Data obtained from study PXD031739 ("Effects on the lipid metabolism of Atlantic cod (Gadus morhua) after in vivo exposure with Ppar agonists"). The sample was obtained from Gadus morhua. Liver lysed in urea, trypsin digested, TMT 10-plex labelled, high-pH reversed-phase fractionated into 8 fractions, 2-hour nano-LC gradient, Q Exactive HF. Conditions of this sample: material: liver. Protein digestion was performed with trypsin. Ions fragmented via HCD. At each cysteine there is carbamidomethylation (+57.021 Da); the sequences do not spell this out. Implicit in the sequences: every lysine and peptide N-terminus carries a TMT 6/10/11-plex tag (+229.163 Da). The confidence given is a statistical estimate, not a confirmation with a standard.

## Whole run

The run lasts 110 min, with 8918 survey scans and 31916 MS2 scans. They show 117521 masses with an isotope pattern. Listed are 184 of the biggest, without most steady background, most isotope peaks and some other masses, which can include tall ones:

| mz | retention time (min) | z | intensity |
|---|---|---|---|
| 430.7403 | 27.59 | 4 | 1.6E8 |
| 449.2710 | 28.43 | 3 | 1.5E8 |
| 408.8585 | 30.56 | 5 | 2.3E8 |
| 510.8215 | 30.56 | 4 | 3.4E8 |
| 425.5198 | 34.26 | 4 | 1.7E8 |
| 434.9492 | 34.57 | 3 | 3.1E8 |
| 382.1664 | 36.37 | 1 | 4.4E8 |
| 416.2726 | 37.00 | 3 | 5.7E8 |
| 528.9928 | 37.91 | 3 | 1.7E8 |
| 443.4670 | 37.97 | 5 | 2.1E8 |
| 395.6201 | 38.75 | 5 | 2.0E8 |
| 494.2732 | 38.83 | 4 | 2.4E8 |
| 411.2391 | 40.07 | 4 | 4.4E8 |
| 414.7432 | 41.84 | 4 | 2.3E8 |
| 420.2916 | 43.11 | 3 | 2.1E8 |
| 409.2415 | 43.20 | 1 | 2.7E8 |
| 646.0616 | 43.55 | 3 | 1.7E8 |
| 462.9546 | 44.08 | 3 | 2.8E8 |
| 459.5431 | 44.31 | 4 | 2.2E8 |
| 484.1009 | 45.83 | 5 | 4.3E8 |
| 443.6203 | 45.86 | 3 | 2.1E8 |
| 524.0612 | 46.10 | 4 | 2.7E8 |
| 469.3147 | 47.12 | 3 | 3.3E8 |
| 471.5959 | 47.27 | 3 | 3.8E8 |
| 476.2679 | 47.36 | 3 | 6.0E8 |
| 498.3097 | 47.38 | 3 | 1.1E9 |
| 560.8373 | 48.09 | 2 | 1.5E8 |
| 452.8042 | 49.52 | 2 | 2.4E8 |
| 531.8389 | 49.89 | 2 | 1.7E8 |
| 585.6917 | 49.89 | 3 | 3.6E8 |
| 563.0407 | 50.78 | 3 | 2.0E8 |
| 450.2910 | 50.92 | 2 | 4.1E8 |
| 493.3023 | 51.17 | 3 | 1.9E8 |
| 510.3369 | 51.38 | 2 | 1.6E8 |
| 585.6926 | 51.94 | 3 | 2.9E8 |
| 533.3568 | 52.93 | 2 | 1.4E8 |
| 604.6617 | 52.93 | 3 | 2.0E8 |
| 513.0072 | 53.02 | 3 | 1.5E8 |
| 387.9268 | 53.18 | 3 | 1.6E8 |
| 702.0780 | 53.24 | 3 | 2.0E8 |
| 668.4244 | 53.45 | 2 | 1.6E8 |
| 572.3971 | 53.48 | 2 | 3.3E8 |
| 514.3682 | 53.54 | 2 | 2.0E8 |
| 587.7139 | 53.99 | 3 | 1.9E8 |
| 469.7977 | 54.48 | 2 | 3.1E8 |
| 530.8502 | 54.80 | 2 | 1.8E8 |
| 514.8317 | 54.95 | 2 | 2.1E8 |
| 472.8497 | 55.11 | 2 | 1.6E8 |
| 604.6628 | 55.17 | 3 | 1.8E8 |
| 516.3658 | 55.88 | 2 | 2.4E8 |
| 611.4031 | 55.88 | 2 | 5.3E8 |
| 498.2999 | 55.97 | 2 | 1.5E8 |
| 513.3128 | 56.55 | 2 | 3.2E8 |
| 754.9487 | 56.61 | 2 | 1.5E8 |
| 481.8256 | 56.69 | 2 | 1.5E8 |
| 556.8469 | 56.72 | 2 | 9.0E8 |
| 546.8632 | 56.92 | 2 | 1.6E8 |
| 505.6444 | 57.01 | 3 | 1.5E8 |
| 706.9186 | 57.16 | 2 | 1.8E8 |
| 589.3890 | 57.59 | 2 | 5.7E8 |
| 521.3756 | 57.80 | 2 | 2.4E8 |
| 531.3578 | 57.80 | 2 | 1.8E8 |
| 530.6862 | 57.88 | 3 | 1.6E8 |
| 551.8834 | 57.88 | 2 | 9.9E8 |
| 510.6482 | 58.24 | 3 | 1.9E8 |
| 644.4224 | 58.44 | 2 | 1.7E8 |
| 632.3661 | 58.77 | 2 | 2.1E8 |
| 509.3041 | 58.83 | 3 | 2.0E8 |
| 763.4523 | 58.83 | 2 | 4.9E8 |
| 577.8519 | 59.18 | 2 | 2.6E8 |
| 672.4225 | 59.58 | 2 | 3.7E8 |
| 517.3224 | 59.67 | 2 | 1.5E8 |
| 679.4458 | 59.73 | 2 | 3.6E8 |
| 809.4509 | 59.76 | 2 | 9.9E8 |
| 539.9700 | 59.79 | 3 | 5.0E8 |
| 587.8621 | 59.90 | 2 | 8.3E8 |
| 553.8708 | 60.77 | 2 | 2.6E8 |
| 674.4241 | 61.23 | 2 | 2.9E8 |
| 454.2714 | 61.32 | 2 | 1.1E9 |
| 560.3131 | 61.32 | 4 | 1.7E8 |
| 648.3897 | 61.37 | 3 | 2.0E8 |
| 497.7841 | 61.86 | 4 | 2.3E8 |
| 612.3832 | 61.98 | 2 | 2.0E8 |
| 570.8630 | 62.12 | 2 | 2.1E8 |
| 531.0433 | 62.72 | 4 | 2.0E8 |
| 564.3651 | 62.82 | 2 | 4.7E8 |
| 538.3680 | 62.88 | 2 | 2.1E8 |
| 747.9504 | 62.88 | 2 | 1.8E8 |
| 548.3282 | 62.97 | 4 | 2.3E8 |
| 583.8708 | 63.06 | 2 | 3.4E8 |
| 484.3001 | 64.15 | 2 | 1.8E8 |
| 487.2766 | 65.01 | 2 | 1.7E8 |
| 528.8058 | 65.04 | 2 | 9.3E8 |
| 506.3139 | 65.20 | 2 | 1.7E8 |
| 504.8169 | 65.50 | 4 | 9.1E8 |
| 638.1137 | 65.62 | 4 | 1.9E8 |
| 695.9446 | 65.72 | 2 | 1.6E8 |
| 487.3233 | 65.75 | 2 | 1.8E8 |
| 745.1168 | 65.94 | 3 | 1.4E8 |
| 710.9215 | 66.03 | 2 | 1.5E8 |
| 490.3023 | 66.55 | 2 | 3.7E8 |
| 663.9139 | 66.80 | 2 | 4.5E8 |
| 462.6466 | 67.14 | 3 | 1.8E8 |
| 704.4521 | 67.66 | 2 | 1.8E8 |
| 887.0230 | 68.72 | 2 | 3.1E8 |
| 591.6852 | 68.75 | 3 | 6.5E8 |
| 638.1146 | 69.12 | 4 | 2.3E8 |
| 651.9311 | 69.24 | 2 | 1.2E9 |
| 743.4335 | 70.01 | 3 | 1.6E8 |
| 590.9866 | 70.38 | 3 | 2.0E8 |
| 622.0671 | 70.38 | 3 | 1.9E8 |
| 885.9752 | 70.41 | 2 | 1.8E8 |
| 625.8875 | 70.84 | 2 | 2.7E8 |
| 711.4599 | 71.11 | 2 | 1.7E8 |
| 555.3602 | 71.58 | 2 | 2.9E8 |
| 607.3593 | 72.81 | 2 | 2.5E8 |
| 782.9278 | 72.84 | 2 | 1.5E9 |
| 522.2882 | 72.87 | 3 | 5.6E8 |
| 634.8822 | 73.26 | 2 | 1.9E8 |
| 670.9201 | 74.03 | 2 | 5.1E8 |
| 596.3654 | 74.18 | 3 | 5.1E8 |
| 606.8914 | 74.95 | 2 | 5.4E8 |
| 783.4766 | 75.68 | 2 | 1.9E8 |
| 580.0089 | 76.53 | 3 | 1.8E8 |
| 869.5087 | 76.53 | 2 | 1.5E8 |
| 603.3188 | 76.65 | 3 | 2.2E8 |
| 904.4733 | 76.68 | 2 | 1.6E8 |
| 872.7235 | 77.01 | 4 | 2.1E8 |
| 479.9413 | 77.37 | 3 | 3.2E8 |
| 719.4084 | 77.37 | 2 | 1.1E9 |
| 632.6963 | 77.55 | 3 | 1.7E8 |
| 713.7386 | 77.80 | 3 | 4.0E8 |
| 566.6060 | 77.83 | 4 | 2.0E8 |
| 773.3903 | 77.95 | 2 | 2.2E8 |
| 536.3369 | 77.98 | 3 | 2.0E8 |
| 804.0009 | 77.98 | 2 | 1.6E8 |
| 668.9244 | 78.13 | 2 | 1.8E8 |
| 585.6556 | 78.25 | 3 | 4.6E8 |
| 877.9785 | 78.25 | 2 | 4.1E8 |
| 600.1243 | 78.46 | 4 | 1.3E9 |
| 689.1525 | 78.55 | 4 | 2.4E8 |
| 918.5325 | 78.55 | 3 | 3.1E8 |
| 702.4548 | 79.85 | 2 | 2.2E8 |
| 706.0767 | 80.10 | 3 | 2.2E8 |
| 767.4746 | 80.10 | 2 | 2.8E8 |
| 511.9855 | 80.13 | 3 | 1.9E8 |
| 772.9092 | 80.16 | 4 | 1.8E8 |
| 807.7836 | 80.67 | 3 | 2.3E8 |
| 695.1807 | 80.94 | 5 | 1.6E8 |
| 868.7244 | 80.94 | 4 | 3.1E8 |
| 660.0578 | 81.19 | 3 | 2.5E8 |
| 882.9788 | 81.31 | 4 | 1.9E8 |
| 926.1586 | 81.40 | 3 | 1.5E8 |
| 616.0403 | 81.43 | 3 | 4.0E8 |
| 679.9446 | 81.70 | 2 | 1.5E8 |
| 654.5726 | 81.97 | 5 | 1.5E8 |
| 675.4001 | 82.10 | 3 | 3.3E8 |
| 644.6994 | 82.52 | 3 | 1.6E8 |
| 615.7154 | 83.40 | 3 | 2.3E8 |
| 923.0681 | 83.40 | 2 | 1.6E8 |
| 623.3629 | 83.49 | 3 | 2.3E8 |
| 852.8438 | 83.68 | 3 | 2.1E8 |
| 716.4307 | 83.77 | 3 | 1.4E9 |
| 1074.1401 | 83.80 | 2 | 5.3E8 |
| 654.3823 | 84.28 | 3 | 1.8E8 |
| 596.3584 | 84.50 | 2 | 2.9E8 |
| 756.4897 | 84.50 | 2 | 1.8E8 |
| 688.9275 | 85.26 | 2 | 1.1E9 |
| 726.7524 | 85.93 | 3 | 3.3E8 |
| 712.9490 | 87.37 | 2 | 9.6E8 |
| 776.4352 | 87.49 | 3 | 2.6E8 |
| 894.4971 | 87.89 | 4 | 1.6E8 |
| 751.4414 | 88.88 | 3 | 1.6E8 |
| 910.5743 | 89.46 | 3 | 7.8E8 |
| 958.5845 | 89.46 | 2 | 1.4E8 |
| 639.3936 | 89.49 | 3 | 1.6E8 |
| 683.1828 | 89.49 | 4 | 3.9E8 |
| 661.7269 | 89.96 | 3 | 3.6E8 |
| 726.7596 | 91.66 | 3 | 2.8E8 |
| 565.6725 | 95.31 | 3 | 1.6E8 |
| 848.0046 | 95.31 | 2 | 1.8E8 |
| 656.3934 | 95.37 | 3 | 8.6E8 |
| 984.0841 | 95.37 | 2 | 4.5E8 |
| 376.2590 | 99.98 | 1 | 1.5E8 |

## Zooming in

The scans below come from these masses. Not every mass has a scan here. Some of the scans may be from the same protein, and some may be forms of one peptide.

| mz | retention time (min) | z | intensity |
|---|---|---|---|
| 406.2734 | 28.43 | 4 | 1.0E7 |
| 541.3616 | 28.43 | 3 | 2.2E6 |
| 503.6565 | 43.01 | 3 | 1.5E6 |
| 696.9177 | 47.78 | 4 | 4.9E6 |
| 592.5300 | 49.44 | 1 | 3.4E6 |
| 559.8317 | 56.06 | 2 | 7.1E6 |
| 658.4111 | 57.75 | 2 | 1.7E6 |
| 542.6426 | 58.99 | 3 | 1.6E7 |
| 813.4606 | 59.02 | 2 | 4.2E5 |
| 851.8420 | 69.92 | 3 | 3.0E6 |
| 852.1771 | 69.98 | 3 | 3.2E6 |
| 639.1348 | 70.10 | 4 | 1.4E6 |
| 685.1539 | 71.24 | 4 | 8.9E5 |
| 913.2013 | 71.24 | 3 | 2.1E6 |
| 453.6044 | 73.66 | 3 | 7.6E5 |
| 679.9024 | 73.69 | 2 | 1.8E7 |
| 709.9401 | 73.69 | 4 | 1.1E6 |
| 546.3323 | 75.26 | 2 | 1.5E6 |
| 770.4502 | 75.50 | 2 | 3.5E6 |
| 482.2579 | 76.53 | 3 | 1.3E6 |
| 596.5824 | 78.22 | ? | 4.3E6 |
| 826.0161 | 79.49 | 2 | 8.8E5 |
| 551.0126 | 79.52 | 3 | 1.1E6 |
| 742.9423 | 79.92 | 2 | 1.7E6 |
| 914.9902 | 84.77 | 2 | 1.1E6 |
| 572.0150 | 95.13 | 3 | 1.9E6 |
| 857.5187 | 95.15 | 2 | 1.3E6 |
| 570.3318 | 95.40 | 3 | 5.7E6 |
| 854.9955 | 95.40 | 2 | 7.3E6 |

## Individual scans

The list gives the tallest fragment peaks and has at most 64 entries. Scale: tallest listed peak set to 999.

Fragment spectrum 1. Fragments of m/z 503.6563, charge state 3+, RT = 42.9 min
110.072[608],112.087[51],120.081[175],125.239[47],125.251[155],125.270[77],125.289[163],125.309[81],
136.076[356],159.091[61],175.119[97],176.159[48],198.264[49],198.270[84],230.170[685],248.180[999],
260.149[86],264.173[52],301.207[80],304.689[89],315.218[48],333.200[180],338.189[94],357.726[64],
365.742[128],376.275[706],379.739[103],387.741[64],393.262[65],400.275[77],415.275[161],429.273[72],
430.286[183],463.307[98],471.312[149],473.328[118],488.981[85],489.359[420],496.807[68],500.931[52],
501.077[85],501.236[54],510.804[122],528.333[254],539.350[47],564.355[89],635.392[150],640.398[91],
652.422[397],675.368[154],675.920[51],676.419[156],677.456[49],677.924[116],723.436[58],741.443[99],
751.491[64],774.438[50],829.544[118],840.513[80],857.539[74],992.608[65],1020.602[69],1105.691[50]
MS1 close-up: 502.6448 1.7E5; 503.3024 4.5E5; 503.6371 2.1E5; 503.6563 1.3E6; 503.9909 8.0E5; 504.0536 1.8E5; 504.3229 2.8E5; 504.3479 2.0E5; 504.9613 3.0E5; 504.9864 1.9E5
Assignments: 376.275 is y1 +K, 489.359 is y2 +L, 652.422 is y3 +Y, 751.491 is y4 +V, 379.739 is b5²⁺, 857.539 is b6 +V, 429.273 is b6²⁺, 1020.602 is b7 +Y, 510.804 is b7²⁺, 635.392 is y3-NH3, 539.350 is b3-NH3, 640.398 is b4-NH3, 741.443 is b5-NH3, 840.513 is b6-NH3, 829.544 is a6, 992.608 is a7, 112.087 is imm(R-NH3), 136.076 is imm(Y), 230.170 is cleaved tag
Candidates:
1. RLGTTVYLK, fairly high
Source protein: L-serine ammonia-lyase (sdsl, A0A8C4YZ88)

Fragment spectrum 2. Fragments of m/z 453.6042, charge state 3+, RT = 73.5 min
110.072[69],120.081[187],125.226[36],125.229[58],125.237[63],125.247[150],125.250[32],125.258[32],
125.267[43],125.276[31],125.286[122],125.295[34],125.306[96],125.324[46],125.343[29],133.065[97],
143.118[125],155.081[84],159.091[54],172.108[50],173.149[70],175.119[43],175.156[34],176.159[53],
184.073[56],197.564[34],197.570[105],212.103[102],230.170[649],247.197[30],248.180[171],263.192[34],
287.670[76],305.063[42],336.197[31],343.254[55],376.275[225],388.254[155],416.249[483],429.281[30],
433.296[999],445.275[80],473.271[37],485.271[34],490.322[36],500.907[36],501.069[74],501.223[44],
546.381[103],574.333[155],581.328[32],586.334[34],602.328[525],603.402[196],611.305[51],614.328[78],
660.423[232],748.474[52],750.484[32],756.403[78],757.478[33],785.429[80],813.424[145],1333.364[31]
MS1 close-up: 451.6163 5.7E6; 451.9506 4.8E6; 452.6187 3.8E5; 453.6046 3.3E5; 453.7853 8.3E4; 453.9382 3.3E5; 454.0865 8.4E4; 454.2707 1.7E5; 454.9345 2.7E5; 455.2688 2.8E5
Assignments: 376.275 is y1 +K, 433.296 is y2 +G, 546.381 is y3 +L, 603.402 is y4 +G, 660.423 is y5 +G, 757.478 is y6 +P, 416.249 is b1 +W, 602.328 is b2 +W, 756.403 is b4 +PG, 813.424 is b5 +G, 388.254 is a1, 574.333 is a2, 785.429 is a5, 155.081 is int PG, 212.103 is int PGG, 159.091 is imm(W), 230.170 is cleaved tag
Candidates:
1. WWPGGLGK, high
Source protein: Acyl-coenzyme A oxidase (ACOX1, A0A8C5AR38)

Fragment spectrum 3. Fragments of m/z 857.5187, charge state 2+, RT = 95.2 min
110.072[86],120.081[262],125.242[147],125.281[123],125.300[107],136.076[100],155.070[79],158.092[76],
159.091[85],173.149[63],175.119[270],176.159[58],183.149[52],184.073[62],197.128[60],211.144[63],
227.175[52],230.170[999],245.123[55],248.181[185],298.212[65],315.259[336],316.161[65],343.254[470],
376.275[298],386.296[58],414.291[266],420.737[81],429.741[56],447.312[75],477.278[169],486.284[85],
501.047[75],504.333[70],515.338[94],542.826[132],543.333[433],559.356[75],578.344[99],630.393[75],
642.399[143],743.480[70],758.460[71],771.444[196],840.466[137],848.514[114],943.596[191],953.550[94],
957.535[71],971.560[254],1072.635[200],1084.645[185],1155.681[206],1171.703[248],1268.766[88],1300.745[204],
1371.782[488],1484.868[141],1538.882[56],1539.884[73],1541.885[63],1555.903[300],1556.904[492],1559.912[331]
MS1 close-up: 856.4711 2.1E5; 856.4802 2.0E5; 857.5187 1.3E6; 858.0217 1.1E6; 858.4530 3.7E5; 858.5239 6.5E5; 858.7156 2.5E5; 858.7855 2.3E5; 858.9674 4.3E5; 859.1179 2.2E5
Assignments: 175.119 is y1 +R, 559.356 is y5, 630.393 is y6 +A, 743.480 is y7 +L, 943.596 is y9 +SL, 1072.635 is y10 +E, 1171.703 is y11 +V, 1300.745 is y12 +E, 1371.782 is y13 +A, 343.254 is b1 +L, 414.291 is b2 +A, 543.333 is b3 +E, 642.399 is b4 +V, 771.444 is b5 +E, 971.560 is b7 +SL, 1084.645 is b8 +L, 1155.681 is b9 +A, 1268.766 is b10 +L, 158.092 is y1-NH3, 245.123 is y2-NH3, 316.161 is y3-NH3, 840.466 is b6-H2O, 953.550 is b7-H2O, 315.259 is a1, 386.296 is a2, 515.338 is a3, 848.514 is parent-H2O²⁺, 227.175 is int LL, 298.212 is int LLA, 230.170 is cleaved tag
Candidates:
1. LAEVESLLALLASR, high
Source protein: SUN domain-containing protein (sun1b, A0A8C5F9P9)

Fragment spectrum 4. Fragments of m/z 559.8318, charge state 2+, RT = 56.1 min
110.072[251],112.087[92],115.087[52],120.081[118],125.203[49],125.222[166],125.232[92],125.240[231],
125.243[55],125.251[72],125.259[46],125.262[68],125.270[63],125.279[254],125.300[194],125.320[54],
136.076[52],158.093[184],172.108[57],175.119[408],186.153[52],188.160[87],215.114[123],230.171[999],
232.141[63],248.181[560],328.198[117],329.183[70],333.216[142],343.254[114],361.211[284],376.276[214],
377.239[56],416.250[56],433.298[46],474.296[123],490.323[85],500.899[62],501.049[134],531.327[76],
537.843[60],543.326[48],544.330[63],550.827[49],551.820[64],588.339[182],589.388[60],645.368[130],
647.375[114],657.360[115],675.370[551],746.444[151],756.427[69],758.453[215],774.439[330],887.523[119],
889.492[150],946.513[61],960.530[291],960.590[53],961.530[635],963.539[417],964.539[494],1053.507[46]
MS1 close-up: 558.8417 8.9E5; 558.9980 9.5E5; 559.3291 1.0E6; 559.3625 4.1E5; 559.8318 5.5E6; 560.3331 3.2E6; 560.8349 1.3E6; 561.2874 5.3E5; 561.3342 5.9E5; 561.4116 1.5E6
Assignments: 175.119 is y1 +R, 232.141 is y2 +G, 531.327 is y5 +SVL, 645.368 is y6 +N, 758.453 is y7 +L, 361.211 is b1 +M, 474.296 is b2 +L, 588.339 is b3 +N, 675.370 is b4 +S, 774.439 is b5 +V, 887.523 is b6 +L, 158.093 is y1-NH3, 215.114 is y2-NH3, 328.198 is y3-NH3, 657.360 is b4-H2O, 756.427 is b5-H2O, 333.216 is a1, 647.375 is a4, 746.444 is a5, 550.827 is parent-H2O²⁺, 112.087 is imm(R-NH3), 230.171 is cleaved tag
Candidates:
1. MLNSVLGR, high
Source protein: Acyl-coenzyme A oxidase (ACOX1, A0A8C5AR38)

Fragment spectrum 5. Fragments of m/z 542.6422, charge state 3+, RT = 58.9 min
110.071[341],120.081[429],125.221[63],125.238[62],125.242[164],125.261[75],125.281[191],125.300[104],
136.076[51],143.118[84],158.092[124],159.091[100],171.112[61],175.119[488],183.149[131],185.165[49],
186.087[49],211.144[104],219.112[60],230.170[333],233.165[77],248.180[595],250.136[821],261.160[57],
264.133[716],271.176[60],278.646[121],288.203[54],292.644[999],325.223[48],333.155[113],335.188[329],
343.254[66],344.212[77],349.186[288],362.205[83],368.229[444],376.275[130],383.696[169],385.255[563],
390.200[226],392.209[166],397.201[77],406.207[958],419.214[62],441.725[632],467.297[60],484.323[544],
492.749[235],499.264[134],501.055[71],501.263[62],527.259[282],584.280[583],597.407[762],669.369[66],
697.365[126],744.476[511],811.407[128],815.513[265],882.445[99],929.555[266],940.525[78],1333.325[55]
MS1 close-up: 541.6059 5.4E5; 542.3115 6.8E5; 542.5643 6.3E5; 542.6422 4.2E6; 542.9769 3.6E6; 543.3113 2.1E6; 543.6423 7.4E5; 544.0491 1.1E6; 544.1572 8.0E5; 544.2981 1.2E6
Assignments: 175.119 is y1 +R, 288.203 is y2 +L, 385.255 is y3 +P, 484.323 is y4 +V, 597.407 is y5 +I, 744.476 is y6 +F, 815.513 is y7 +A, 929.555 is y8 +N, 390.200 is b1 +C, 527.259 is b2 +H, 264.133 is b2²⁺, 584.280 is b3 +G, 292.644 is b3²⁺, 697.365 is b4 +L, 349.186 is b4²⁺, 811.407 is b5 +N, 406.207 is b5²⁺, 882.445 is b6 +A, 441.725 is b6²⁺, 158.092 is y1-NH3, 271.176 is y2-NH3, 368.229 is y3-NH3, 467.297 is y4-NH3, 397.201 is b5-H2O²⁺, 362.205 is a1, 499.264 is a2, 669.369 is a4, 143.118 is int GL-CO, 171.112 is int GL, 183.149 is int PL-CO, 186.087 is int NA, 211.144 is int PL, 219.112 is int AF, 233.165 is int FI-CO, 261.160 is int FI, 333.155 is int NAF, 110.071 is imm(H), 120.081 is imm(F), 230.170 is cleaved tag
Candidates:
1. CHGLNAFIVPLR, high
Source protein: Acyl-coenzyme A oxidase (ACOX1, A0A8C5AR38)

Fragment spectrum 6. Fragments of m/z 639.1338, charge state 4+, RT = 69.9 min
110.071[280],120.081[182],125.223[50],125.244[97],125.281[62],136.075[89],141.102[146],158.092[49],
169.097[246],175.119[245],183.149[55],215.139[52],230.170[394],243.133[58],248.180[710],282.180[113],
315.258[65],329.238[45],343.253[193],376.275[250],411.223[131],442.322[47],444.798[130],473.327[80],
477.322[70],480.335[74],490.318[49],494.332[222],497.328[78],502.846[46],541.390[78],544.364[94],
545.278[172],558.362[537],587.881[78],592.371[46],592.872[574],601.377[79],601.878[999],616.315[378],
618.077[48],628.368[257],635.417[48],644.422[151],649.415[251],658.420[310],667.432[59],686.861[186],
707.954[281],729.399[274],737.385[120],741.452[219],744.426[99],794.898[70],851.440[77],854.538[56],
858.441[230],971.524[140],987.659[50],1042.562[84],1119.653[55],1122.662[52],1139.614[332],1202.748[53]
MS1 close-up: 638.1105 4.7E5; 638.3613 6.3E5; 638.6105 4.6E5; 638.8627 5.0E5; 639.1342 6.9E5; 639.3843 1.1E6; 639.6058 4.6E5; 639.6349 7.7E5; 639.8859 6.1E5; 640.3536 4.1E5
Assignments: 175.119 is y1 +R, 545.278 is y4 +NQQ, 616.315 is y5 +A, 729.399 is y6 +I, 858.441 is y7 +E, 971.524 is y8 +L, 1042.562 is y9 +A, 1139.614 is y10 +P, 444.798 is b4²⁺, 987.659 is b5 +V, 494.332 is b5²⁺, 558.362 is b6²⁺ +Q, 1202.748 is b7 +S, 601.878 is b7²⁺, 658.420 is b8²⁺ +I, 707.954 is b9²⁺ +V, 158.092 is y1-NH3, 592.872 is b7-H2O²⁺, 649.415 is b8-H2O²⁺, 141.102 is int PA-CO, 169.097 is int PA, 215.139 is int LE-CO, 243.133 is int LE, 282.180 is int PAL, 411.223 is int PALE, 230.170 is cleaved tag
Candidates:
1. KISTVQSIVPALEIANQQR, high
Source protein: 60 kDa heat shock protein, mitochondrial (HSPD1, A0A8C4Z8Q6)

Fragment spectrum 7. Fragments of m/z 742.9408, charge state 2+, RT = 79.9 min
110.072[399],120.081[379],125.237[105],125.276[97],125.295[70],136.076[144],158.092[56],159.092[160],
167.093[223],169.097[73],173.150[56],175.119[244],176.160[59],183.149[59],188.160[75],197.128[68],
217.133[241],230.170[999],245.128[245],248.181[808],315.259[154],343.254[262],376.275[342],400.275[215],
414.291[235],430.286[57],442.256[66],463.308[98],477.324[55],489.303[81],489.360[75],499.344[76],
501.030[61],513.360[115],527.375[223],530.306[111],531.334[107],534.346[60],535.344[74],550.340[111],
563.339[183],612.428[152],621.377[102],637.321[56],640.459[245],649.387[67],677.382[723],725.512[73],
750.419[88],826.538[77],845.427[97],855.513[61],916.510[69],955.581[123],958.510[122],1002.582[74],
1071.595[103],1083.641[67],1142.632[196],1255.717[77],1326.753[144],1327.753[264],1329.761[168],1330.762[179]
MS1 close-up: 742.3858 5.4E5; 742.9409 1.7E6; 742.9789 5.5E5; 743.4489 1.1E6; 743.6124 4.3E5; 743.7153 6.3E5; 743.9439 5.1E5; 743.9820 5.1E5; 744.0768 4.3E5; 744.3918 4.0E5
Assignments: 175.119 is y1 +R, 530.306 is y4 +QVQ, 845.427 is y6 +WE, 958.510 is y7 +L, 1071.595 is y8 +L, 1142.632 is y9 +A, 343.254 is b1 +L, 414.291 is b2 +A, 527.375 is b3 +L, 640.459 is b4 +L, 826.538 is b5 +W, 955.581 is b6 +E, 1083.641 is b7 +Q, 158.092 is y1-NH3, 315.259 is a1, 159.092 is imm(W), 230.170 is cleaved tag
Candidates:
1. LALLWEQVQR, high
Source protein: SUN domain-containing protein (sun1b, A0A8C5F9P9)

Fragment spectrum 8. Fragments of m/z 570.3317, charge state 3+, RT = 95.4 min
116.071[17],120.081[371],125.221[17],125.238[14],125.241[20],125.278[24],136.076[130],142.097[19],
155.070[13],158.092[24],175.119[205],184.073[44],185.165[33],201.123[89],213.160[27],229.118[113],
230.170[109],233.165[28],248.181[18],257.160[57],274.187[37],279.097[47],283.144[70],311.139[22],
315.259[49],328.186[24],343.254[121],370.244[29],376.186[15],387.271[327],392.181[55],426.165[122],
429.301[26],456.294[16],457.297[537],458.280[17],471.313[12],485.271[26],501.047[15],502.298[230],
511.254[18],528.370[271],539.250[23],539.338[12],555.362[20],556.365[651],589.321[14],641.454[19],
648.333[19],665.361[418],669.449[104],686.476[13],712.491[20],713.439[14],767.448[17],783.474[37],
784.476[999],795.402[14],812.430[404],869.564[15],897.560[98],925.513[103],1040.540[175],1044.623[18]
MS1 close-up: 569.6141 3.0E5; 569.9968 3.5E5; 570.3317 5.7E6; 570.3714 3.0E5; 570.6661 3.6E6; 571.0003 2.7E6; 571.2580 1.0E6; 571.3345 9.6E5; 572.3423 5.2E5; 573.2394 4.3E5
Assignments: 175.119 is y1 +R, 274.187 is y2 +V, 387.271 is y3 +L, 502.298 is y4 +D, 665.361 is y5 +Y, 812.430 is y6 +F, 925.513 is y7 +I, 1040.540 is y8 +D, 343.254 is b1 +I, 457.297 is b2 +N, 556.365 is b3 +V, 669.449 is b4 +L, 784.476 is b5 +D, 897.560 is b6 +I, 1044.623 is b7 +F, 158.092 is y1-NH3, 257.160 is y2-NH3, 370.244 is y3-NH3, 485.271 is y4-NH3, 648.333 is y5-NH3, 795.402 is y6-NH3, 539.338 is b3-NH3, 767.448 is b5-NH3, 315.259 is a1, 429.301 is a2, 528.370 is a3, 641.454 is a4, 869.564 is a6, 185.165 is int VL-CO, 201.123 is int LD-CO, 213.160 is int VL, 229.118 is int LD, 279.097 is int YD, 283.144 is int FY-CO, 311.139 is int FY, 328.186 is int VLD, 376.186 is int DIF, 392.181 is int YDL, 426.165 is int FYD, 539.250 is int DIFY, 120.081 is imm(F), 136.076 is imm(Y), 230.170 is cleaved tag
Candidates:
1. INVLDIFYDLVR, high
Source protein: small monomeric GTPase (LOC115557768, A0ABZ3NPP3)

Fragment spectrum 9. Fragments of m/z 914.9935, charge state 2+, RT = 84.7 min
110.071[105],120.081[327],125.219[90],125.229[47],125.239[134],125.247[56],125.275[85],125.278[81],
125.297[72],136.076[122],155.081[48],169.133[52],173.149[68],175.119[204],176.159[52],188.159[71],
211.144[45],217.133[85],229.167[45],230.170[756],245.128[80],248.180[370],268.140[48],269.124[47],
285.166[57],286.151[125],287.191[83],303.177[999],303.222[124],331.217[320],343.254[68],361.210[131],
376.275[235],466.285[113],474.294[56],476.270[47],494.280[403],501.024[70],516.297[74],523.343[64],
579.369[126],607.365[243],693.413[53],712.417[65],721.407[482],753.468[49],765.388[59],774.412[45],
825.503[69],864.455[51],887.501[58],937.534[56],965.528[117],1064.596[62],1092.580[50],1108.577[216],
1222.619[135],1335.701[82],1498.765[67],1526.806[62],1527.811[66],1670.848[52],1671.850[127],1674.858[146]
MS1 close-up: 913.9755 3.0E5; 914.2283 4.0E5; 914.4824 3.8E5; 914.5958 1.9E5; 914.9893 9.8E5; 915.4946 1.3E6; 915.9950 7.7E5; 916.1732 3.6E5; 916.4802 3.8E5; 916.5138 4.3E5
Assignments: 175.119 is y1 +R, 303.177 is y2 +Q, 765.388 is y6, 864.455 is y7 +V, 1108.577 is y9 +PF, 1222.619 is y10 +N, 1335.701 is y11 +I, 1498.765 is y12 +Y, 331.217 is b1 +T, 494.280 is b2 +Y, 607.365 is b3 +I, 721.407 is b4 +N, 965.528 is b6 +PF, 1064.596 is b7 +V, 1526.806 is b11, 285.166 is y2-H2O, 286.151 is y2-NH3, 476.270 is b2-H2O, 303.222 is a1, 466.285 is a2, 579.369 is a3, 693.413 is a4, 937.534 is a6, 217.133 is int PF-CO, 245.128 is int PF, 120.081 is imm(F), 136.076 is imm(Y), 230.170 is cleaved tag, 1527.811 is b11 isotope
Candidates:
1. TYINPFVSFLDQR, high
Source protein: SEC24 homolog A, COPII coat complex component (SEC24A, A0A8C5AKB9)

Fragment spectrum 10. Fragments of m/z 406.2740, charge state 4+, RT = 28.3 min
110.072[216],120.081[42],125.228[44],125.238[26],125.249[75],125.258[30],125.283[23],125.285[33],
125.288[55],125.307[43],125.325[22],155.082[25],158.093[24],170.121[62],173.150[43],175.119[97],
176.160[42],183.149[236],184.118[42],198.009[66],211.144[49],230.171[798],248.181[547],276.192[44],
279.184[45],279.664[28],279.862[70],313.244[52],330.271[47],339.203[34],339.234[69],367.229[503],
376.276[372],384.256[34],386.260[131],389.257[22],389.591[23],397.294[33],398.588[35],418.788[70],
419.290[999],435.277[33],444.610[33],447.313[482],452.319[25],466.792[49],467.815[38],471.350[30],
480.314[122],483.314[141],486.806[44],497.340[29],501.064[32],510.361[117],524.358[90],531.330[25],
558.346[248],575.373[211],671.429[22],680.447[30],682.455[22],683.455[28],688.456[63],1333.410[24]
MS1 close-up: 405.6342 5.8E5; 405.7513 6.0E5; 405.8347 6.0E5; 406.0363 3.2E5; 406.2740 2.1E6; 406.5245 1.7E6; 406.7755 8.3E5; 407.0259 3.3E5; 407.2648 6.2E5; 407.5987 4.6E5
Assignments: 376.276 is y1 +K, 447.313 is y2 +A, 575.373 is y3 +Q, 688.456 is y4 +L, 367.229 is b1 +H, 184.118 is b1²⁺, 480.314 is b2 +L, 419.290 is b3²⁺ +K, 279.862 is b3³⁺, 467.815 is b4²⁺ +P, 524.358 is b5²⁺ +L, 558.346 is y3-NH3, 671.429 is y4-NH3, 339.234 is a1, 452.319 is a2, 183.149 is int PL-CO, 211.144 is int PL, 339.203 is int PLQ, 471.350 is int LK, 110.072 is imm(H), 230.171 is cleaved tag
Candidates:
1. HLKPLQAK, high
Source protein: Acyl-coenzyme A oxidase (ACOX1, A0A8C5AR38)

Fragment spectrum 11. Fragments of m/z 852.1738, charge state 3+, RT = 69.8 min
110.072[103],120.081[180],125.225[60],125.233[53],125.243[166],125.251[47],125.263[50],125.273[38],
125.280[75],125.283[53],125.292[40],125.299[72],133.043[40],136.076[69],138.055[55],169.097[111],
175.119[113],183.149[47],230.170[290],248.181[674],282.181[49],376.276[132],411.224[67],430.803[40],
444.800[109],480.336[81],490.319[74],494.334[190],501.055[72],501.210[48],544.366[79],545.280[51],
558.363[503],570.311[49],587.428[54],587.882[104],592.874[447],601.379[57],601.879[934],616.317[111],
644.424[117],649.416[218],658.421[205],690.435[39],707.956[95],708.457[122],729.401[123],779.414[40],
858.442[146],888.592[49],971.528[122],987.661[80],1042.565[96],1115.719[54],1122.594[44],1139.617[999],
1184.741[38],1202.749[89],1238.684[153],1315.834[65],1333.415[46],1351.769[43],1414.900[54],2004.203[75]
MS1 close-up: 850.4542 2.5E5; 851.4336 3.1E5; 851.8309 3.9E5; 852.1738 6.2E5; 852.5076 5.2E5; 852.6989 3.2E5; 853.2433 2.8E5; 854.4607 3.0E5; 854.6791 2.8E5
Assignments: 175.119 is y1 +R, 545.280 is y4 +NQQ, 616.317 is y5 +A, 729.401 is y6 +I, 858.442 is y7 +E, 971.528 is y8 +L, 1042.565 is y9 +A, 1139.617 is y10 +P, 570.311 is y10²⁺, 1238.684 is y11 +V, 1351.769 is y12 +I, 587.428 is b1 +K, 888.592 is b4 +IST, 444.800 is b4²⁺, 987.661 is b5 +V, 494.334 is b5²⁺, 1115.719 is b6 +Q, 558.363 is b6²⁺, 1202.749 is b7 +S, 601.879 is b7²⁺, 1315.834 is b8 +I, 658.421 is b8²⁺, 1414.900 is b9 +V, 707.956 is b9²⁺, 1122.594 is y10-NH3, 1184.741 is b7-H2O, 592.874 is b7-H2O²⁺, 649.416 is b8-H2O²⁺, 169.097 is int PA, 282.181 is int PAL, 411.224 is int PALE, 230.170 is cleaved tag, 708.457 is b9²⁺ isotope
Candidates:
1. KISTVQSIVPALEIANQQR with an M+1 precursor, high
Source protein: 60 kDa heat shock protein, mitochondrial (HSPD1, A0A8C4Z8Q6)

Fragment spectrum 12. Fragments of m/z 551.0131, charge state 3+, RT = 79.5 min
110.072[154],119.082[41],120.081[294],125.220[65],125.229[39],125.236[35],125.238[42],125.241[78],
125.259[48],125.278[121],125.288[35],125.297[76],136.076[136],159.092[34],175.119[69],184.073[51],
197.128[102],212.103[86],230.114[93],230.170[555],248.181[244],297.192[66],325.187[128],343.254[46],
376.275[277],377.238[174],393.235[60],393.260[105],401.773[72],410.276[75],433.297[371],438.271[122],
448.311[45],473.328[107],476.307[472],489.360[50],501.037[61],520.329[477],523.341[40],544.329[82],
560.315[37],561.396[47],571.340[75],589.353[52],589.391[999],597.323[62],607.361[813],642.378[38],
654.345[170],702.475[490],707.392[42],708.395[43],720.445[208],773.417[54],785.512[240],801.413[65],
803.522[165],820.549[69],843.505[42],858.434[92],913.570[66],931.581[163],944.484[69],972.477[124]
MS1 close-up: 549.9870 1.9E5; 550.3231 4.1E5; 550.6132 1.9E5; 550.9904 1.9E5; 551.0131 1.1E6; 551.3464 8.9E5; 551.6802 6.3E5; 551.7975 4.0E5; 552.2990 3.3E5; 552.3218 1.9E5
Assignments: 376.275 is y1 +K, 433.297 is y2 +G, 520.329 is y3 +S, 607.361 is y4 +S, 720.445 is y5 +L, 377.238 is b1 +F, 476.307 is b2 +V, 589.391 is b3 +L, 702.475 is b4 +L, 803.522 is b5 +T, 931.581 is b6 +Q, 589.353 is y4-H2O, 785.512 is b5-H2O, 913.570 is b6-H2O, 448.311 is a2, 561.396 is a3, 212.103 is int TQ-H2O, 230.114 is int TQ, 120.081 is imm(F), 230.170 is cleaved tag
Candidates:
1. FVLLTQLSSGK, high
Source protein: Trafficking protein particle complex subunit 6B (trappc6bl, A0A8C4ZNC5)

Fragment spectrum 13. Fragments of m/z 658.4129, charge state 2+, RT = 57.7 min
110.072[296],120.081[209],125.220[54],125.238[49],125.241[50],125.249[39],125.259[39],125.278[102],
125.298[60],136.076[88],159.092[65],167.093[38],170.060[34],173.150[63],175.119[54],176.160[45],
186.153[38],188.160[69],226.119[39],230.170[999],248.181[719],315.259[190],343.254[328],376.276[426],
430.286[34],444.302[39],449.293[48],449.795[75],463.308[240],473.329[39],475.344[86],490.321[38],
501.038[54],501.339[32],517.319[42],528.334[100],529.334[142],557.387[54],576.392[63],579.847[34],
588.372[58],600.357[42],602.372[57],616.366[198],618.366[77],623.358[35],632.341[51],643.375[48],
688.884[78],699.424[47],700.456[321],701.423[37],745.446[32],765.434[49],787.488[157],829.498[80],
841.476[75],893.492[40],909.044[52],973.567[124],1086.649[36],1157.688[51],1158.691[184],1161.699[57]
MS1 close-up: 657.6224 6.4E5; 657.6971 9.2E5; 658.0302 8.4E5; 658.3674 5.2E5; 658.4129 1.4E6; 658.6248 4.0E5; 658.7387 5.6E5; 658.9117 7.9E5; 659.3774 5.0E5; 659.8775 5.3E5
Assignments: 376.276 is y1 +K, 475.344 is y2 +V, 700.456 is y4 +PQ, 787.488 is y5 +S, 973.567 is y6 +W, 343.254 is b1 +L, 529.334 is b2 +W, 616.366 is b3 +S, 841.476 is b5 +PQ, 315.259 is a1, 501.339 is a2, 588.372 is a3, 159.092 is imm(W), 230.170 is cleaved tag
Candidates:
1. LWSPQVK, fairly high
Source protein: PDZ and LIM domain protein 3 (PDLIM3, A0A8C4YU52)

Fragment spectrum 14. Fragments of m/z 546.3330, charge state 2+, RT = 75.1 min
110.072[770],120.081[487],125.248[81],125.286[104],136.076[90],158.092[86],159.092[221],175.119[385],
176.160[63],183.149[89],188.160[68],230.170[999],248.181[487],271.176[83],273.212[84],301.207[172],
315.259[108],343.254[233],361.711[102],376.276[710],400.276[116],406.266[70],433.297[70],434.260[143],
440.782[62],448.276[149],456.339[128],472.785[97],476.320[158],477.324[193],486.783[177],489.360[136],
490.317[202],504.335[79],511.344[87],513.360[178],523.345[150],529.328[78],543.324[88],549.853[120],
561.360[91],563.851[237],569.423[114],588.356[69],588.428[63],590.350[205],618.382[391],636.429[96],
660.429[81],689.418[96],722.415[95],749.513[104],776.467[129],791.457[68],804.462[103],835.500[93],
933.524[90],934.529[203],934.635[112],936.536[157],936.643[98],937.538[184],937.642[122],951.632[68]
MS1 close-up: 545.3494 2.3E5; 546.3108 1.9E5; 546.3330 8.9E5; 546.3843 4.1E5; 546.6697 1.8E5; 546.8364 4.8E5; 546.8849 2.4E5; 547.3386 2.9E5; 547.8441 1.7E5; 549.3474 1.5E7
Assignments: 175.119 is y1 +R, 791.457 is y6, 301.207 is b1 +A, 448.276 is b2 +F, 561.360 is b3 +I, 618.382 is b4 +G, 804.462 is b5 +W, 158.092 is y1-NH3, 271.176 is y2-NH3, 273.212 is a1, 776.467 is a5, 120.081 is imm(F), 159.092 is imm(W), 230.170 is cleaved tag
Candidates:
1. AFIGWLR, high
Source protein: SEC24 homolog A, COPII coat complex component (SEC24A, A0A8C5AKB9)

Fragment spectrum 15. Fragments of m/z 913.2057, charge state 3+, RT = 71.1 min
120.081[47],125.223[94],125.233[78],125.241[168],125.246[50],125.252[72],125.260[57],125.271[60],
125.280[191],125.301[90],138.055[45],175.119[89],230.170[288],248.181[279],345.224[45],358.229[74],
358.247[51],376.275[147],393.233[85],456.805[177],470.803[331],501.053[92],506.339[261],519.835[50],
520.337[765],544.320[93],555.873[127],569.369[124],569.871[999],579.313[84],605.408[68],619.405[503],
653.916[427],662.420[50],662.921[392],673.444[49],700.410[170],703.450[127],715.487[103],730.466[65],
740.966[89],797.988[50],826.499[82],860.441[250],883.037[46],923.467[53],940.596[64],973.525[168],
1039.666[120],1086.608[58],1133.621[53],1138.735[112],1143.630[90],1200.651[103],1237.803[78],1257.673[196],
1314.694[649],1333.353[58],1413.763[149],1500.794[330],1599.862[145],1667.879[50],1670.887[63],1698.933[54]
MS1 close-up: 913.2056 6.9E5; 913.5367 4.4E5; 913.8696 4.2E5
Assignments: 175.119 is y1 +R, 345.224 is y3 +GL, 544.320 is y5 +AQ, 700.410 is y7 +GV, 860.441 is y8 +C, 973.525 is y9 +L, 1086.608 is y10 +L, 1143.630 is y11 +G, 1200.651 is y12 +G, 1257.673 is y13 +G, 1314.694 is y14 +G, 1413.763 is y15 +V, 1500.794 is y16 +S, 1599.862 is y17 +V, 1698.933 is y18 +V, 358.229 is b1 +Q, 715.487 is b2 +K, 358.247 is b2²⁺, 940.596 is b5 +PGA, 470.803 is b5²⁺, 1039.666 is b6 +V, 520.337 is b6²⁺, 1138.735 is b7 +V, 569.871 is b7²⁺, 1237.803 is b8 +V, 619.405 is b8²⁺, 662.921 is b9²⁺ +S, 740.966 is b11²⁺ +VG, 797.988 is b13²⁺ +GG, 826.499 is b14²⁺ +G, 883.037 is b15²⁺ +L, 653.916 is b9-H2O²⁺, 703.450 is b10-H2O²⁺, 230.170 is cleaved tag
Candidates:
1. QKPGAVVVSVGGGGLLCGVAQGLR, high
Source protein: L-serine ammonia-lyase (sdsl, A0A8C4YZ88)
Another precursor seems to contribute: YWLCAATGPSIK (2+), giving 376.275 is y1, 579.313 is b2, 673.444 is y4, 730.466 is y5, 923.467 is b5, 1133.621 is y9

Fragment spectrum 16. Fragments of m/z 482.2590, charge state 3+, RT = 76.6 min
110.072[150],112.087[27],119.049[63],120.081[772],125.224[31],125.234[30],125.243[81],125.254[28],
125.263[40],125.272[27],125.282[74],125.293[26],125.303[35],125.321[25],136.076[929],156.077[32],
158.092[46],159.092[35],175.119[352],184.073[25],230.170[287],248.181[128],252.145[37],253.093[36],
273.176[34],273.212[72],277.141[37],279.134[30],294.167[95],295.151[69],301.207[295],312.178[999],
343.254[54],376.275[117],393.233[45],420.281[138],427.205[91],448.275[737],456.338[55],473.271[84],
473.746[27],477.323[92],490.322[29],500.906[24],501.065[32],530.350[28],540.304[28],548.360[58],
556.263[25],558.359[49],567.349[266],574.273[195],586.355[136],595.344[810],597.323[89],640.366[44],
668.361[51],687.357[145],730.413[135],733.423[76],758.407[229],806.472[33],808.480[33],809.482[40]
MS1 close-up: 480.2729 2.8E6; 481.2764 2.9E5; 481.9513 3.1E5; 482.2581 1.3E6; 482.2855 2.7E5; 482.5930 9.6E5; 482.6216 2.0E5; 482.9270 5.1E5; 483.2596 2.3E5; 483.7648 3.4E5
Assignments: 175.119 is y1 +R, 312.178 is y2 +H, 427.205 is y3 +D, 574.273 is y4 +F, 687.357 is y5 +L, 301.207 is b1 +A, 448.275 is b2 +F, 595.344 is b3 +F, 758.407 is b4 +Y, 158.092 is y1-NH3, 294.167 is y2-H2O, 295.151 is y2-NH3, 556.263 is y4-H2O, 273.212 is a1, 420.281 is a2, 567.349 is a3, 730.413 is a4, 253.093 is int DH, 110.072 is imm(H), 112.087 is imm(R-NH3), 120.081 is imm(F), 136.076 is imm(Y), 230.170 is cleaved tag
Candidates:
1. AFFYLFDHR, high
Source protein: Carboxylic ester hydrolase (A0A8C4ZXV3)

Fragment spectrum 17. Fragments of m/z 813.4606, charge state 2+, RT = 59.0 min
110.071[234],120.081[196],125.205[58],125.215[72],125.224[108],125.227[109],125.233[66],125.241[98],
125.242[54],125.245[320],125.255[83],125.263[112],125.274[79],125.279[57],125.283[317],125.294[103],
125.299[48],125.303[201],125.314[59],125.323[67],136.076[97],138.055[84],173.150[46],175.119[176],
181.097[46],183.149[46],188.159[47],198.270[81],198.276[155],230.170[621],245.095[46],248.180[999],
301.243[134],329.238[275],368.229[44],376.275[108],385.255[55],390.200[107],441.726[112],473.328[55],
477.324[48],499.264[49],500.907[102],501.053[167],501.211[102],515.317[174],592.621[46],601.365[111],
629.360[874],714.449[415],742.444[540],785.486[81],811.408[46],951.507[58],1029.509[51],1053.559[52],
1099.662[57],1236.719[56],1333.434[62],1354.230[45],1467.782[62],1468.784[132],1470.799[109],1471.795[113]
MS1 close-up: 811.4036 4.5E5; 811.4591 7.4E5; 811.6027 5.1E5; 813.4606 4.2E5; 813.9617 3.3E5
The same neutral mass as scan 5, in a different charge state and at about the same time. The peaks in common include that scan's b1, b5, b6²⁺, y1 and y3.
Assignments: 175.119 is y1 +R, 385.255 is y3 +PL, 1099.662 is y10, 1236.719 is y11 +H, 390.200 is b1 +C, 811.408 is b5, 441.726 is b6²⁺ +A, 1029.509 is b7 +F, 368.229 is y3-NH3, 499.264 is a2, 110.071 is imm(H), 120.081 is imm(F), 230.170 is cleaved tag
Candidates:
1. CHGLNAFIVPLR, fairly high
Source protein: Acyl-coenzyme A oxidase (ACOX1, A0A8C5AR38)

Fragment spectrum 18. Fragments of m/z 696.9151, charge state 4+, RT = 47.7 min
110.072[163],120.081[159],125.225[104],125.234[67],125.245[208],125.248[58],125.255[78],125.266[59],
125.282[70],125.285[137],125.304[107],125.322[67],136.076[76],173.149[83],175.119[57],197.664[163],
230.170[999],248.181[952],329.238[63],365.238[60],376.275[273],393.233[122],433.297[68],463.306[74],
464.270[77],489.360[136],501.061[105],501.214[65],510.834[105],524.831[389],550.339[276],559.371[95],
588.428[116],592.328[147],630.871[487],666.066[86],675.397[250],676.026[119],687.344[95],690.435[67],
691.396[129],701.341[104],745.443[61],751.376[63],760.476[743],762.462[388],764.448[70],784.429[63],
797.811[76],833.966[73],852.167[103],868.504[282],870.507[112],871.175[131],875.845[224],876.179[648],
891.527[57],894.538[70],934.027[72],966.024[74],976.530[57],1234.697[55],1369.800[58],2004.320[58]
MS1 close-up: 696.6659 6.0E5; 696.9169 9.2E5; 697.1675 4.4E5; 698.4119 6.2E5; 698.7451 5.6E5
Assignments: 376.275 is y1 +K, 463.306 is y2 +S, 550.339 is y3 +S, 760.476 is y5 +PL, 559.371 is y6²⁺ +K, 690.435 is y8²⁺ +YV, 762.462 is y10²⁺ +GS, 868.504 is y12²⁺ +PD, 797.811 is y16³⁺, 393.233 is b1 +Y, 464.270 is b2 +A, 592.328 is b3 +Q, 691.396 is b4 +V, 524.831 is b5²⁺ +K, 630.871 is b7²⁺ +PD, 784.429 is b10²⁺ +GSY, 833.966 is b11²⁺ +V, 675.397 is b12³⁺ +K, 745.443 is b14³⁺ +PL, 365.238 is a1, 136.076 is imm(Y), 230.170 is cleaved tag
Candidates:
1. YAQVKPDGSYVKPLSSK with an M+1 precursor, high
Source protein: Acyl-coenzyme A oxidase (ACOX1, A0A8C5AR38)

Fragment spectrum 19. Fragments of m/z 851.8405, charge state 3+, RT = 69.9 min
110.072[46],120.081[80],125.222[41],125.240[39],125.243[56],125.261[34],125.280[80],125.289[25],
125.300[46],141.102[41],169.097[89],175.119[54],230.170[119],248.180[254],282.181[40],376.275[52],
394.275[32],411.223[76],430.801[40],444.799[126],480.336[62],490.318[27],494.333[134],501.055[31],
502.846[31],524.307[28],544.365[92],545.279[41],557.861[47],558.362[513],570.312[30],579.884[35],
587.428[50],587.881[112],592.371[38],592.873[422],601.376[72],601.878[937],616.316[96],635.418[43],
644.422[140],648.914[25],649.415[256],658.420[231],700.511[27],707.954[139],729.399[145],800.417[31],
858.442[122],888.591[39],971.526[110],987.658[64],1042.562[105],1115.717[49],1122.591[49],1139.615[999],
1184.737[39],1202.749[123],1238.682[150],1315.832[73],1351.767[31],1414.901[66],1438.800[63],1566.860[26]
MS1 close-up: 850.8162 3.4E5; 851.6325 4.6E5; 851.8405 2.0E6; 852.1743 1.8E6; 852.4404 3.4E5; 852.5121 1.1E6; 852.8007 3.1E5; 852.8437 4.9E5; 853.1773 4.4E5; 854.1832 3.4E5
Same neutral mass as scan 6, at another charge and at about the same time. Recurring here: that scan's y1, y4, y5, y6, y7, y8, y9 and y10.
Assignments: 175.119 is y1 +R, 545.279 is y4 +NQQ, 616.316 is y5 +A, 729.399 is y6 +I, 858.442 is y7 +E, 971.526 is y8 +L, 1042.562 is y9 +A, 1139.615 is y10 +P, 570.312 is y10²⁺, 1238.682 is y11 +V, 1351.767 is y12 +I, 1438.800 is y13 +S, 1566.860 is y14 +Q, 587.428 is b1 +K, 700.511 is b2 +I, 394.275 is b3²⁺ +S, 888.591 is b4 +T, 444.799 is b4²⁺, 987.658 is b5 +V, 494.333 is b5²⁺, 1115.717 is b6 +Q, 558.362 is b6²⁺, 1202.749 is b7 +S, 601.878 is b7²⁺, 1315.832 is b8 +I, 658.420 is b8²⁺, 1414.901 is b9 +V, 707.954 is b9²⁺, 1122.591 is y10-NH3, 1184.737 is b7-H2O, 592.873 is b7-H2O²⁺, 649.415 is b8-H2O²⁺, 141.102 is int PA-CO, 169.097 is int PA, 282.181 is int PAL, 411.223 is int PALE, 524.307 is int PALEI, 230.170 is cleaved tag
Candidates:
1. KISTVQSIVPALEIANQQR, high
Source protein: 60 kDa heat shock protein, mitochondrial (HSPD1, A0A8C4Z8Q6)

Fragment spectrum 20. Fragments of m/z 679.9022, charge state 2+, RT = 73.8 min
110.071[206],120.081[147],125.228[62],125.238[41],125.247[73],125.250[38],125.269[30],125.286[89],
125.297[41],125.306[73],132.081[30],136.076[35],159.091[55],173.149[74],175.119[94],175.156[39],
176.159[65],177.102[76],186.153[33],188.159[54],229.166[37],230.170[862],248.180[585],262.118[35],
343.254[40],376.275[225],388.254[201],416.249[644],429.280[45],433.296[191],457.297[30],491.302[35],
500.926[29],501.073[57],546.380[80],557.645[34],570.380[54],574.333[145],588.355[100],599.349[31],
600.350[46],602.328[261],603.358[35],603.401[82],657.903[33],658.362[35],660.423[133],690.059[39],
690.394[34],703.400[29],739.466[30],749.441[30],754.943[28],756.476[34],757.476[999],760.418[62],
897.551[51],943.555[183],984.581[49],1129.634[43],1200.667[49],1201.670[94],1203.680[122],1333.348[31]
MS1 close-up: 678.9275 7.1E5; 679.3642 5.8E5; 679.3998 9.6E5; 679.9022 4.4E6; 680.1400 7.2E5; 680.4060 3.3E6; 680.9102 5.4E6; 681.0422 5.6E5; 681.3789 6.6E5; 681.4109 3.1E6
Same neutral mass as scan 2, in a different charge state and at about the same time. The peaks in common include that scan's b1, b2, y1, y2, y3, y4, y5 and y6.
Assignments: 376.275 is y1 +K, 433.296 is y2 +G, 546.380 is y3 +L, 603.401 is y4 +G, 660.423 is y5 +G, 757.476 is y6 +P, 943.555 is y7 +W, 416.249 is b1 +W, 602.328 is b2 +W, 388.254 is a1, 574.333 is a2, 159.091 is imm(W), 230.170 is cleaved tag
Candidates:
1. WWPGGLGK, high
Source protein: Acyl-coenzyme A oxidase (ACOX1, A0A8C5AR38)

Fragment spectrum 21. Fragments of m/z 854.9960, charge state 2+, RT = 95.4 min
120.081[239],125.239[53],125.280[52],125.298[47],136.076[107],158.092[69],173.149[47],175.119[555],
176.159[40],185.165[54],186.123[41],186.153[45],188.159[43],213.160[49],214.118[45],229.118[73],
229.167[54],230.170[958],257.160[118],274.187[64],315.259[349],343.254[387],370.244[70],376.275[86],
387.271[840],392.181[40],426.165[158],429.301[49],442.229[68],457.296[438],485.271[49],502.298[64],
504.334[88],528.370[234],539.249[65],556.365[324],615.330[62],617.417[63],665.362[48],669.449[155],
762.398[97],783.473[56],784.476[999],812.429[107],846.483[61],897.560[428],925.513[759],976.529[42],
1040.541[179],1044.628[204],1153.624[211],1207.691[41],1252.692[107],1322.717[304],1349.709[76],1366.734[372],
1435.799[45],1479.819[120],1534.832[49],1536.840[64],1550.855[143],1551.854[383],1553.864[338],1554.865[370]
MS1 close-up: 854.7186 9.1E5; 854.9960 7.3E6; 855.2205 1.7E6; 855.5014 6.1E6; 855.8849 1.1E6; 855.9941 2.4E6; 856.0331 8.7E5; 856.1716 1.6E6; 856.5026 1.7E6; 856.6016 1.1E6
Same neutral mass as scan 8, at another charge and at about the same time. The peaks in common include scan 8's y1, y2, y3, y4, y5, y6, y7 and y8.
Assignments: 175.119 is y1 +R, 274.187 is y2 +V, 387.271 is y3 +L, 502.298 is y4 +D, 665.362 is y5 +Y, 812.429 is y6 +F, 925.513 is y7 +I, 1040.541 is y8 +D, 1153.624 is y9 +L, 1252.692 is y10 +V, 1366.734 is y11 +N, 343.254 is b1 +I, 457.296 is b2 +N, 556.365 is b3 +V, 669.449 is b4 +L, 784.476 is b5 +D, 897.560 is b6 +I, 1044.628 is b7 +F, 1207.691 is b8 +Y, 1322.717 is b9 +D, 1435.799 is b10 +L, 158.092 is y1-NH3, 257.160 is y2-NH3, 370.244 is y3-NH3, 485.271 is y4-NH3, 1349.709 is y11-NH3, 315.259 is a1, 429.301 is a2, 528.370 is a3, 846.483 is parent-NH3²⁺, 185.165 is int VL-CO, 186.123 is int NV-CO, 213.160 is int VL, 214.118 is int NV, 229.118 is int LD, 392.181 is int YDL, 426.165 is int FYD, 442.229 is int NVLD, 539.249 is int DIFY, 120.081 is imm(F), 136.076 is imm(Y), 230.170 is cleaved tag
Candidates:
1. INVLDIFYDLVR, high
Source protein: small monomeric GTPase (LOC115557768, A0ABZ3NPP3)

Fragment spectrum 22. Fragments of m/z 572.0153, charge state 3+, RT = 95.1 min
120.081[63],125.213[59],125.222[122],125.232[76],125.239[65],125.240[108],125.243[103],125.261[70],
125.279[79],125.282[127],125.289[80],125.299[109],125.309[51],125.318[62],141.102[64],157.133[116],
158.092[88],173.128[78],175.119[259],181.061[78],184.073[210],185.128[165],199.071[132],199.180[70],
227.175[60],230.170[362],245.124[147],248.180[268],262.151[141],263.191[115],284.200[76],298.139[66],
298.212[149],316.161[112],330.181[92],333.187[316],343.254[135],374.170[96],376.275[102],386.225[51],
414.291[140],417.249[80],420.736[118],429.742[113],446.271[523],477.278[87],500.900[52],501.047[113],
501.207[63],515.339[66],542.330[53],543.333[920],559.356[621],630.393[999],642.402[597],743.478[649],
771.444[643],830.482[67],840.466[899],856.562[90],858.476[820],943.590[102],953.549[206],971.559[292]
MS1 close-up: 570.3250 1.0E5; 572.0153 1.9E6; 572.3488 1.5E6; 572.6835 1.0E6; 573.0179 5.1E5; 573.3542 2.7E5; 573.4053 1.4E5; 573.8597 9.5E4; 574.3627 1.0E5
Same neutral mass as scan 3, at another charge and at about the same time. Shared peaks include that scan's b4, b5, b7, y1, y5, y6, y7 and y9.
Assignments: 175.119 is y1 +R, 262.151 is y2 +S, 333.187 is y3 +A, 446.271 is y4 +L, 559.356 is y5 +L, 630.393 is y6 +A, 743.478 is y7 +L, 856.562 is y8 +L, 943.590 is y9 +S, 343.254 is b1 +L, 414.291 is b2 +A, 543.333 is b3 +E, 642.402 is b4 +V, 771.444 is b5 +E, 858.476 is b6 +S, 971.559 is b7 +L, 158.092 is y1-NH3, 245.124 is y2-NH3, 316.161 is y3-NH3, 542.330 is y5-NH3, 840.466 is b6-H2O, 953.549 is b7-H2O, 515.339 is a3, 830.482 is a6, 157.133 is int LA-CO, 185.128 is int LA, 199.180 is int LL-CO, 227.175 is int LL, 298.212 is int LLA, 230.170 is cleaved tag
Candidates:
1. LAEVESLLALLASR, high
Source protein: SUN domain-containing protein (sun1b, A0A8C5F9P9)

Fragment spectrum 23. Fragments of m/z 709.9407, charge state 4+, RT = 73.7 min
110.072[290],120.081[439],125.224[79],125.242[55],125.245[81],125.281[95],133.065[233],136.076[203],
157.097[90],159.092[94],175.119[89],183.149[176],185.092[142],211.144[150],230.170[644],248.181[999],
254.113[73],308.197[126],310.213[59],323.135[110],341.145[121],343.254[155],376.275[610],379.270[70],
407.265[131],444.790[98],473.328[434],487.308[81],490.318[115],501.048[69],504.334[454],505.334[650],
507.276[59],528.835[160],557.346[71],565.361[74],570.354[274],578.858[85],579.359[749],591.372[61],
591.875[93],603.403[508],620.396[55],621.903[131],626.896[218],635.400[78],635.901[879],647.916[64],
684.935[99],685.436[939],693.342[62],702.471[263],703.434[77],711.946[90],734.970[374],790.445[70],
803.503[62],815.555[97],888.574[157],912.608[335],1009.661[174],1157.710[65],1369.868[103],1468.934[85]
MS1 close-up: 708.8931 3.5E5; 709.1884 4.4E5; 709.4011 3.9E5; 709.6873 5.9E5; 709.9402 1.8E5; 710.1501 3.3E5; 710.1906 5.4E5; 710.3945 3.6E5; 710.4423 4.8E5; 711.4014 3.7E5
Assignments: 376.275 is y1 +K, 504.334 is y2 +Q, 603.403 is y3 +V, 702.471 is y4 +V, 815.555 is y5 +L, 912.608 is y6 +P, 1009.661 is y7 +P, 505.334 is y7²⁺, 888.574 is b4, 444.790 is b4²⁺, 528.835 is b6²⁺ +PA, 1157.710 is b7 +T, 579.359 is b7²⁺, 635.901 is b8²⁺ +I, 1369.868 is b9 +V, 685.436 is b9²⁺, 1468.934 is b10 +V, 734.970 is b10²⁺, 487.308 is y2-NH3, 570.354 is b7-H2O²⁺, 626.896 is b8-H2O²⁺, 157.097 is int PS-CO, 183.149 is int LP-CO, 185.092 is int PS, 211.144 is int LP, 308.197 is int PPL, 310.213 is int PLV, 407.265 is int PPLV, 230.170 is cleaved tag
Candidates:
1. KMGLPATIVVPSSSPPLVVQK with an M+1 precursor, high
Source protein: L-serine ammonia-lyase (sdsl, A0A8C4YZ88)

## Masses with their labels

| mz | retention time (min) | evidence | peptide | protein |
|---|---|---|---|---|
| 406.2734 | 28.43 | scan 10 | HLKPLQAK | ACOX1 |
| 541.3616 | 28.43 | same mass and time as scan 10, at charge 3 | HLKPLQAK | ACOX1 |
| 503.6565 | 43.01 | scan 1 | RLGTTVYLK | sdsl |
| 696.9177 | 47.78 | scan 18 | YAQVKPDGSYVKPLSSK with an M+1 precursor | ACOX1 |
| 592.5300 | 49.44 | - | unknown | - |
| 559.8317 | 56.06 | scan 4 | MLNSVLGR | ACOX1 |
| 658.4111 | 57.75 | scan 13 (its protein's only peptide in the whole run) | LWSPQVK | PDLIM3 (rests on one peptide) |
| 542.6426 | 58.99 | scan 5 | CHGLNAFIVPLR | ACOX1 |
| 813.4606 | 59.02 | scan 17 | CHGLNAFIVPLR | ACOX1 |
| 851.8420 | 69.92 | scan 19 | KISTVQSIVPALEIANQQR | HSPD1 |
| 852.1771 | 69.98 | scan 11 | KISTVQSIVPALEIANQQR with an M+1 precursor | HSPD1 |
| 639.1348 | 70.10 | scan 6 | KISTVQSIVPALEIANQQR | HSPD1 |
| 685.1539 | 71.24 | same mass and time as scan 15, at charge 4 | QKPGAVVVSVGGGGLLCGVAQGLR | sdsl |
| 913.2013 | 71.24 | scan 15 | QKPGAVVVSVGGGGLLCGVAQGLR | sdsl |
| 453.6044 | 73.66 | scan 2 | WWPGGLGK | ACOX1 |
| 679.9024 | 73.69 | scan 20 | WWPGGLGK | ACOX1 |
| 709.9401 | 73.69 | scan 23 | KMGLPATIVVPSSSPPLVVQK with an M+1 precursor | sdsl |
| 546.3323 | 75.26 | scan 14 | AFIGWLR | SEC24A |
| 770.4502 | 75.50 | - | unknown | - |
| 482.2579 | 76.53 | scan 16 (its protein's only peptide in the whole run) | AFFYLFDHR | Carboxylic ester hydrolase (A0A8C4ZXV3) (rests on one peptide) |
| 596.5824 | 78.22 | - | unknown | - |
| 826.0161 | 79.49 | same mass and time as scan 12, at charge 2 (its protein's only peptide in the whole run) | FVLLTQLSSGK | trappc6bl (rests on one peptide) |
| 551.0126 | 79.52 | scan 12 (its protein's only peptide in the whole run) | FVLLTQLSSGK | trappc6bl (rests on one peptide) |
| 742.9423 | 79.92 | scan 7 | LALLWEQVQR | sun1b |
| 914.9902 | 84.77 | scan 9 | TYINPFVSFLDQR | SEC24A |
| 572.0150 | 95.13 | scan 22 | LAEVESLLALLASR | sun1b |
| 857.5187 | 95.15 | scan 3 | LAEVESLLALLASR | sun1b |
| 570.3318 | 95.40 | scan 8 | INVLDIFYDLVR | small monomeric GTPase (A0ABZ3NPP3) |
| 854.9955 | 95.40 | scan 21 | INVLDIFYDLVR | small monomeric GTPase (A0ABZ3NPP3) |

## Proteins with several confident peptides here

- Scans 1, 15 and 23: 3 peptides of L-serine ammonia-lyase (sdsl, A0A8C4YZ88). These scans cover residues 32-40, 87-107 and 168-191 of its 336 residues.
- Scans 2, 4, 5, 10, 17, 18 and 20: 5 peptides of Acyl-coenzyme A oxidase (ACOX1, A0A8C5AR38). These scans cover residues 166-173, 190-201, 247-263, 603-610 and 640-647 of its 648 residues.
- Scans 3, 7 and 22: 2 peptides of SUN domain-containing protein (sun1b, A0A8C5F9P9). These scans cover residues 675-684 and 757-770 of its 1169 residues.
- Scans 9 and 14: 2 peptides of SEC24 homolog A, COPII coat complex component (SEC24A, A0A8C5AKB9). These scans cover residues 511-523 and 1113-1119 of its 1169 residues.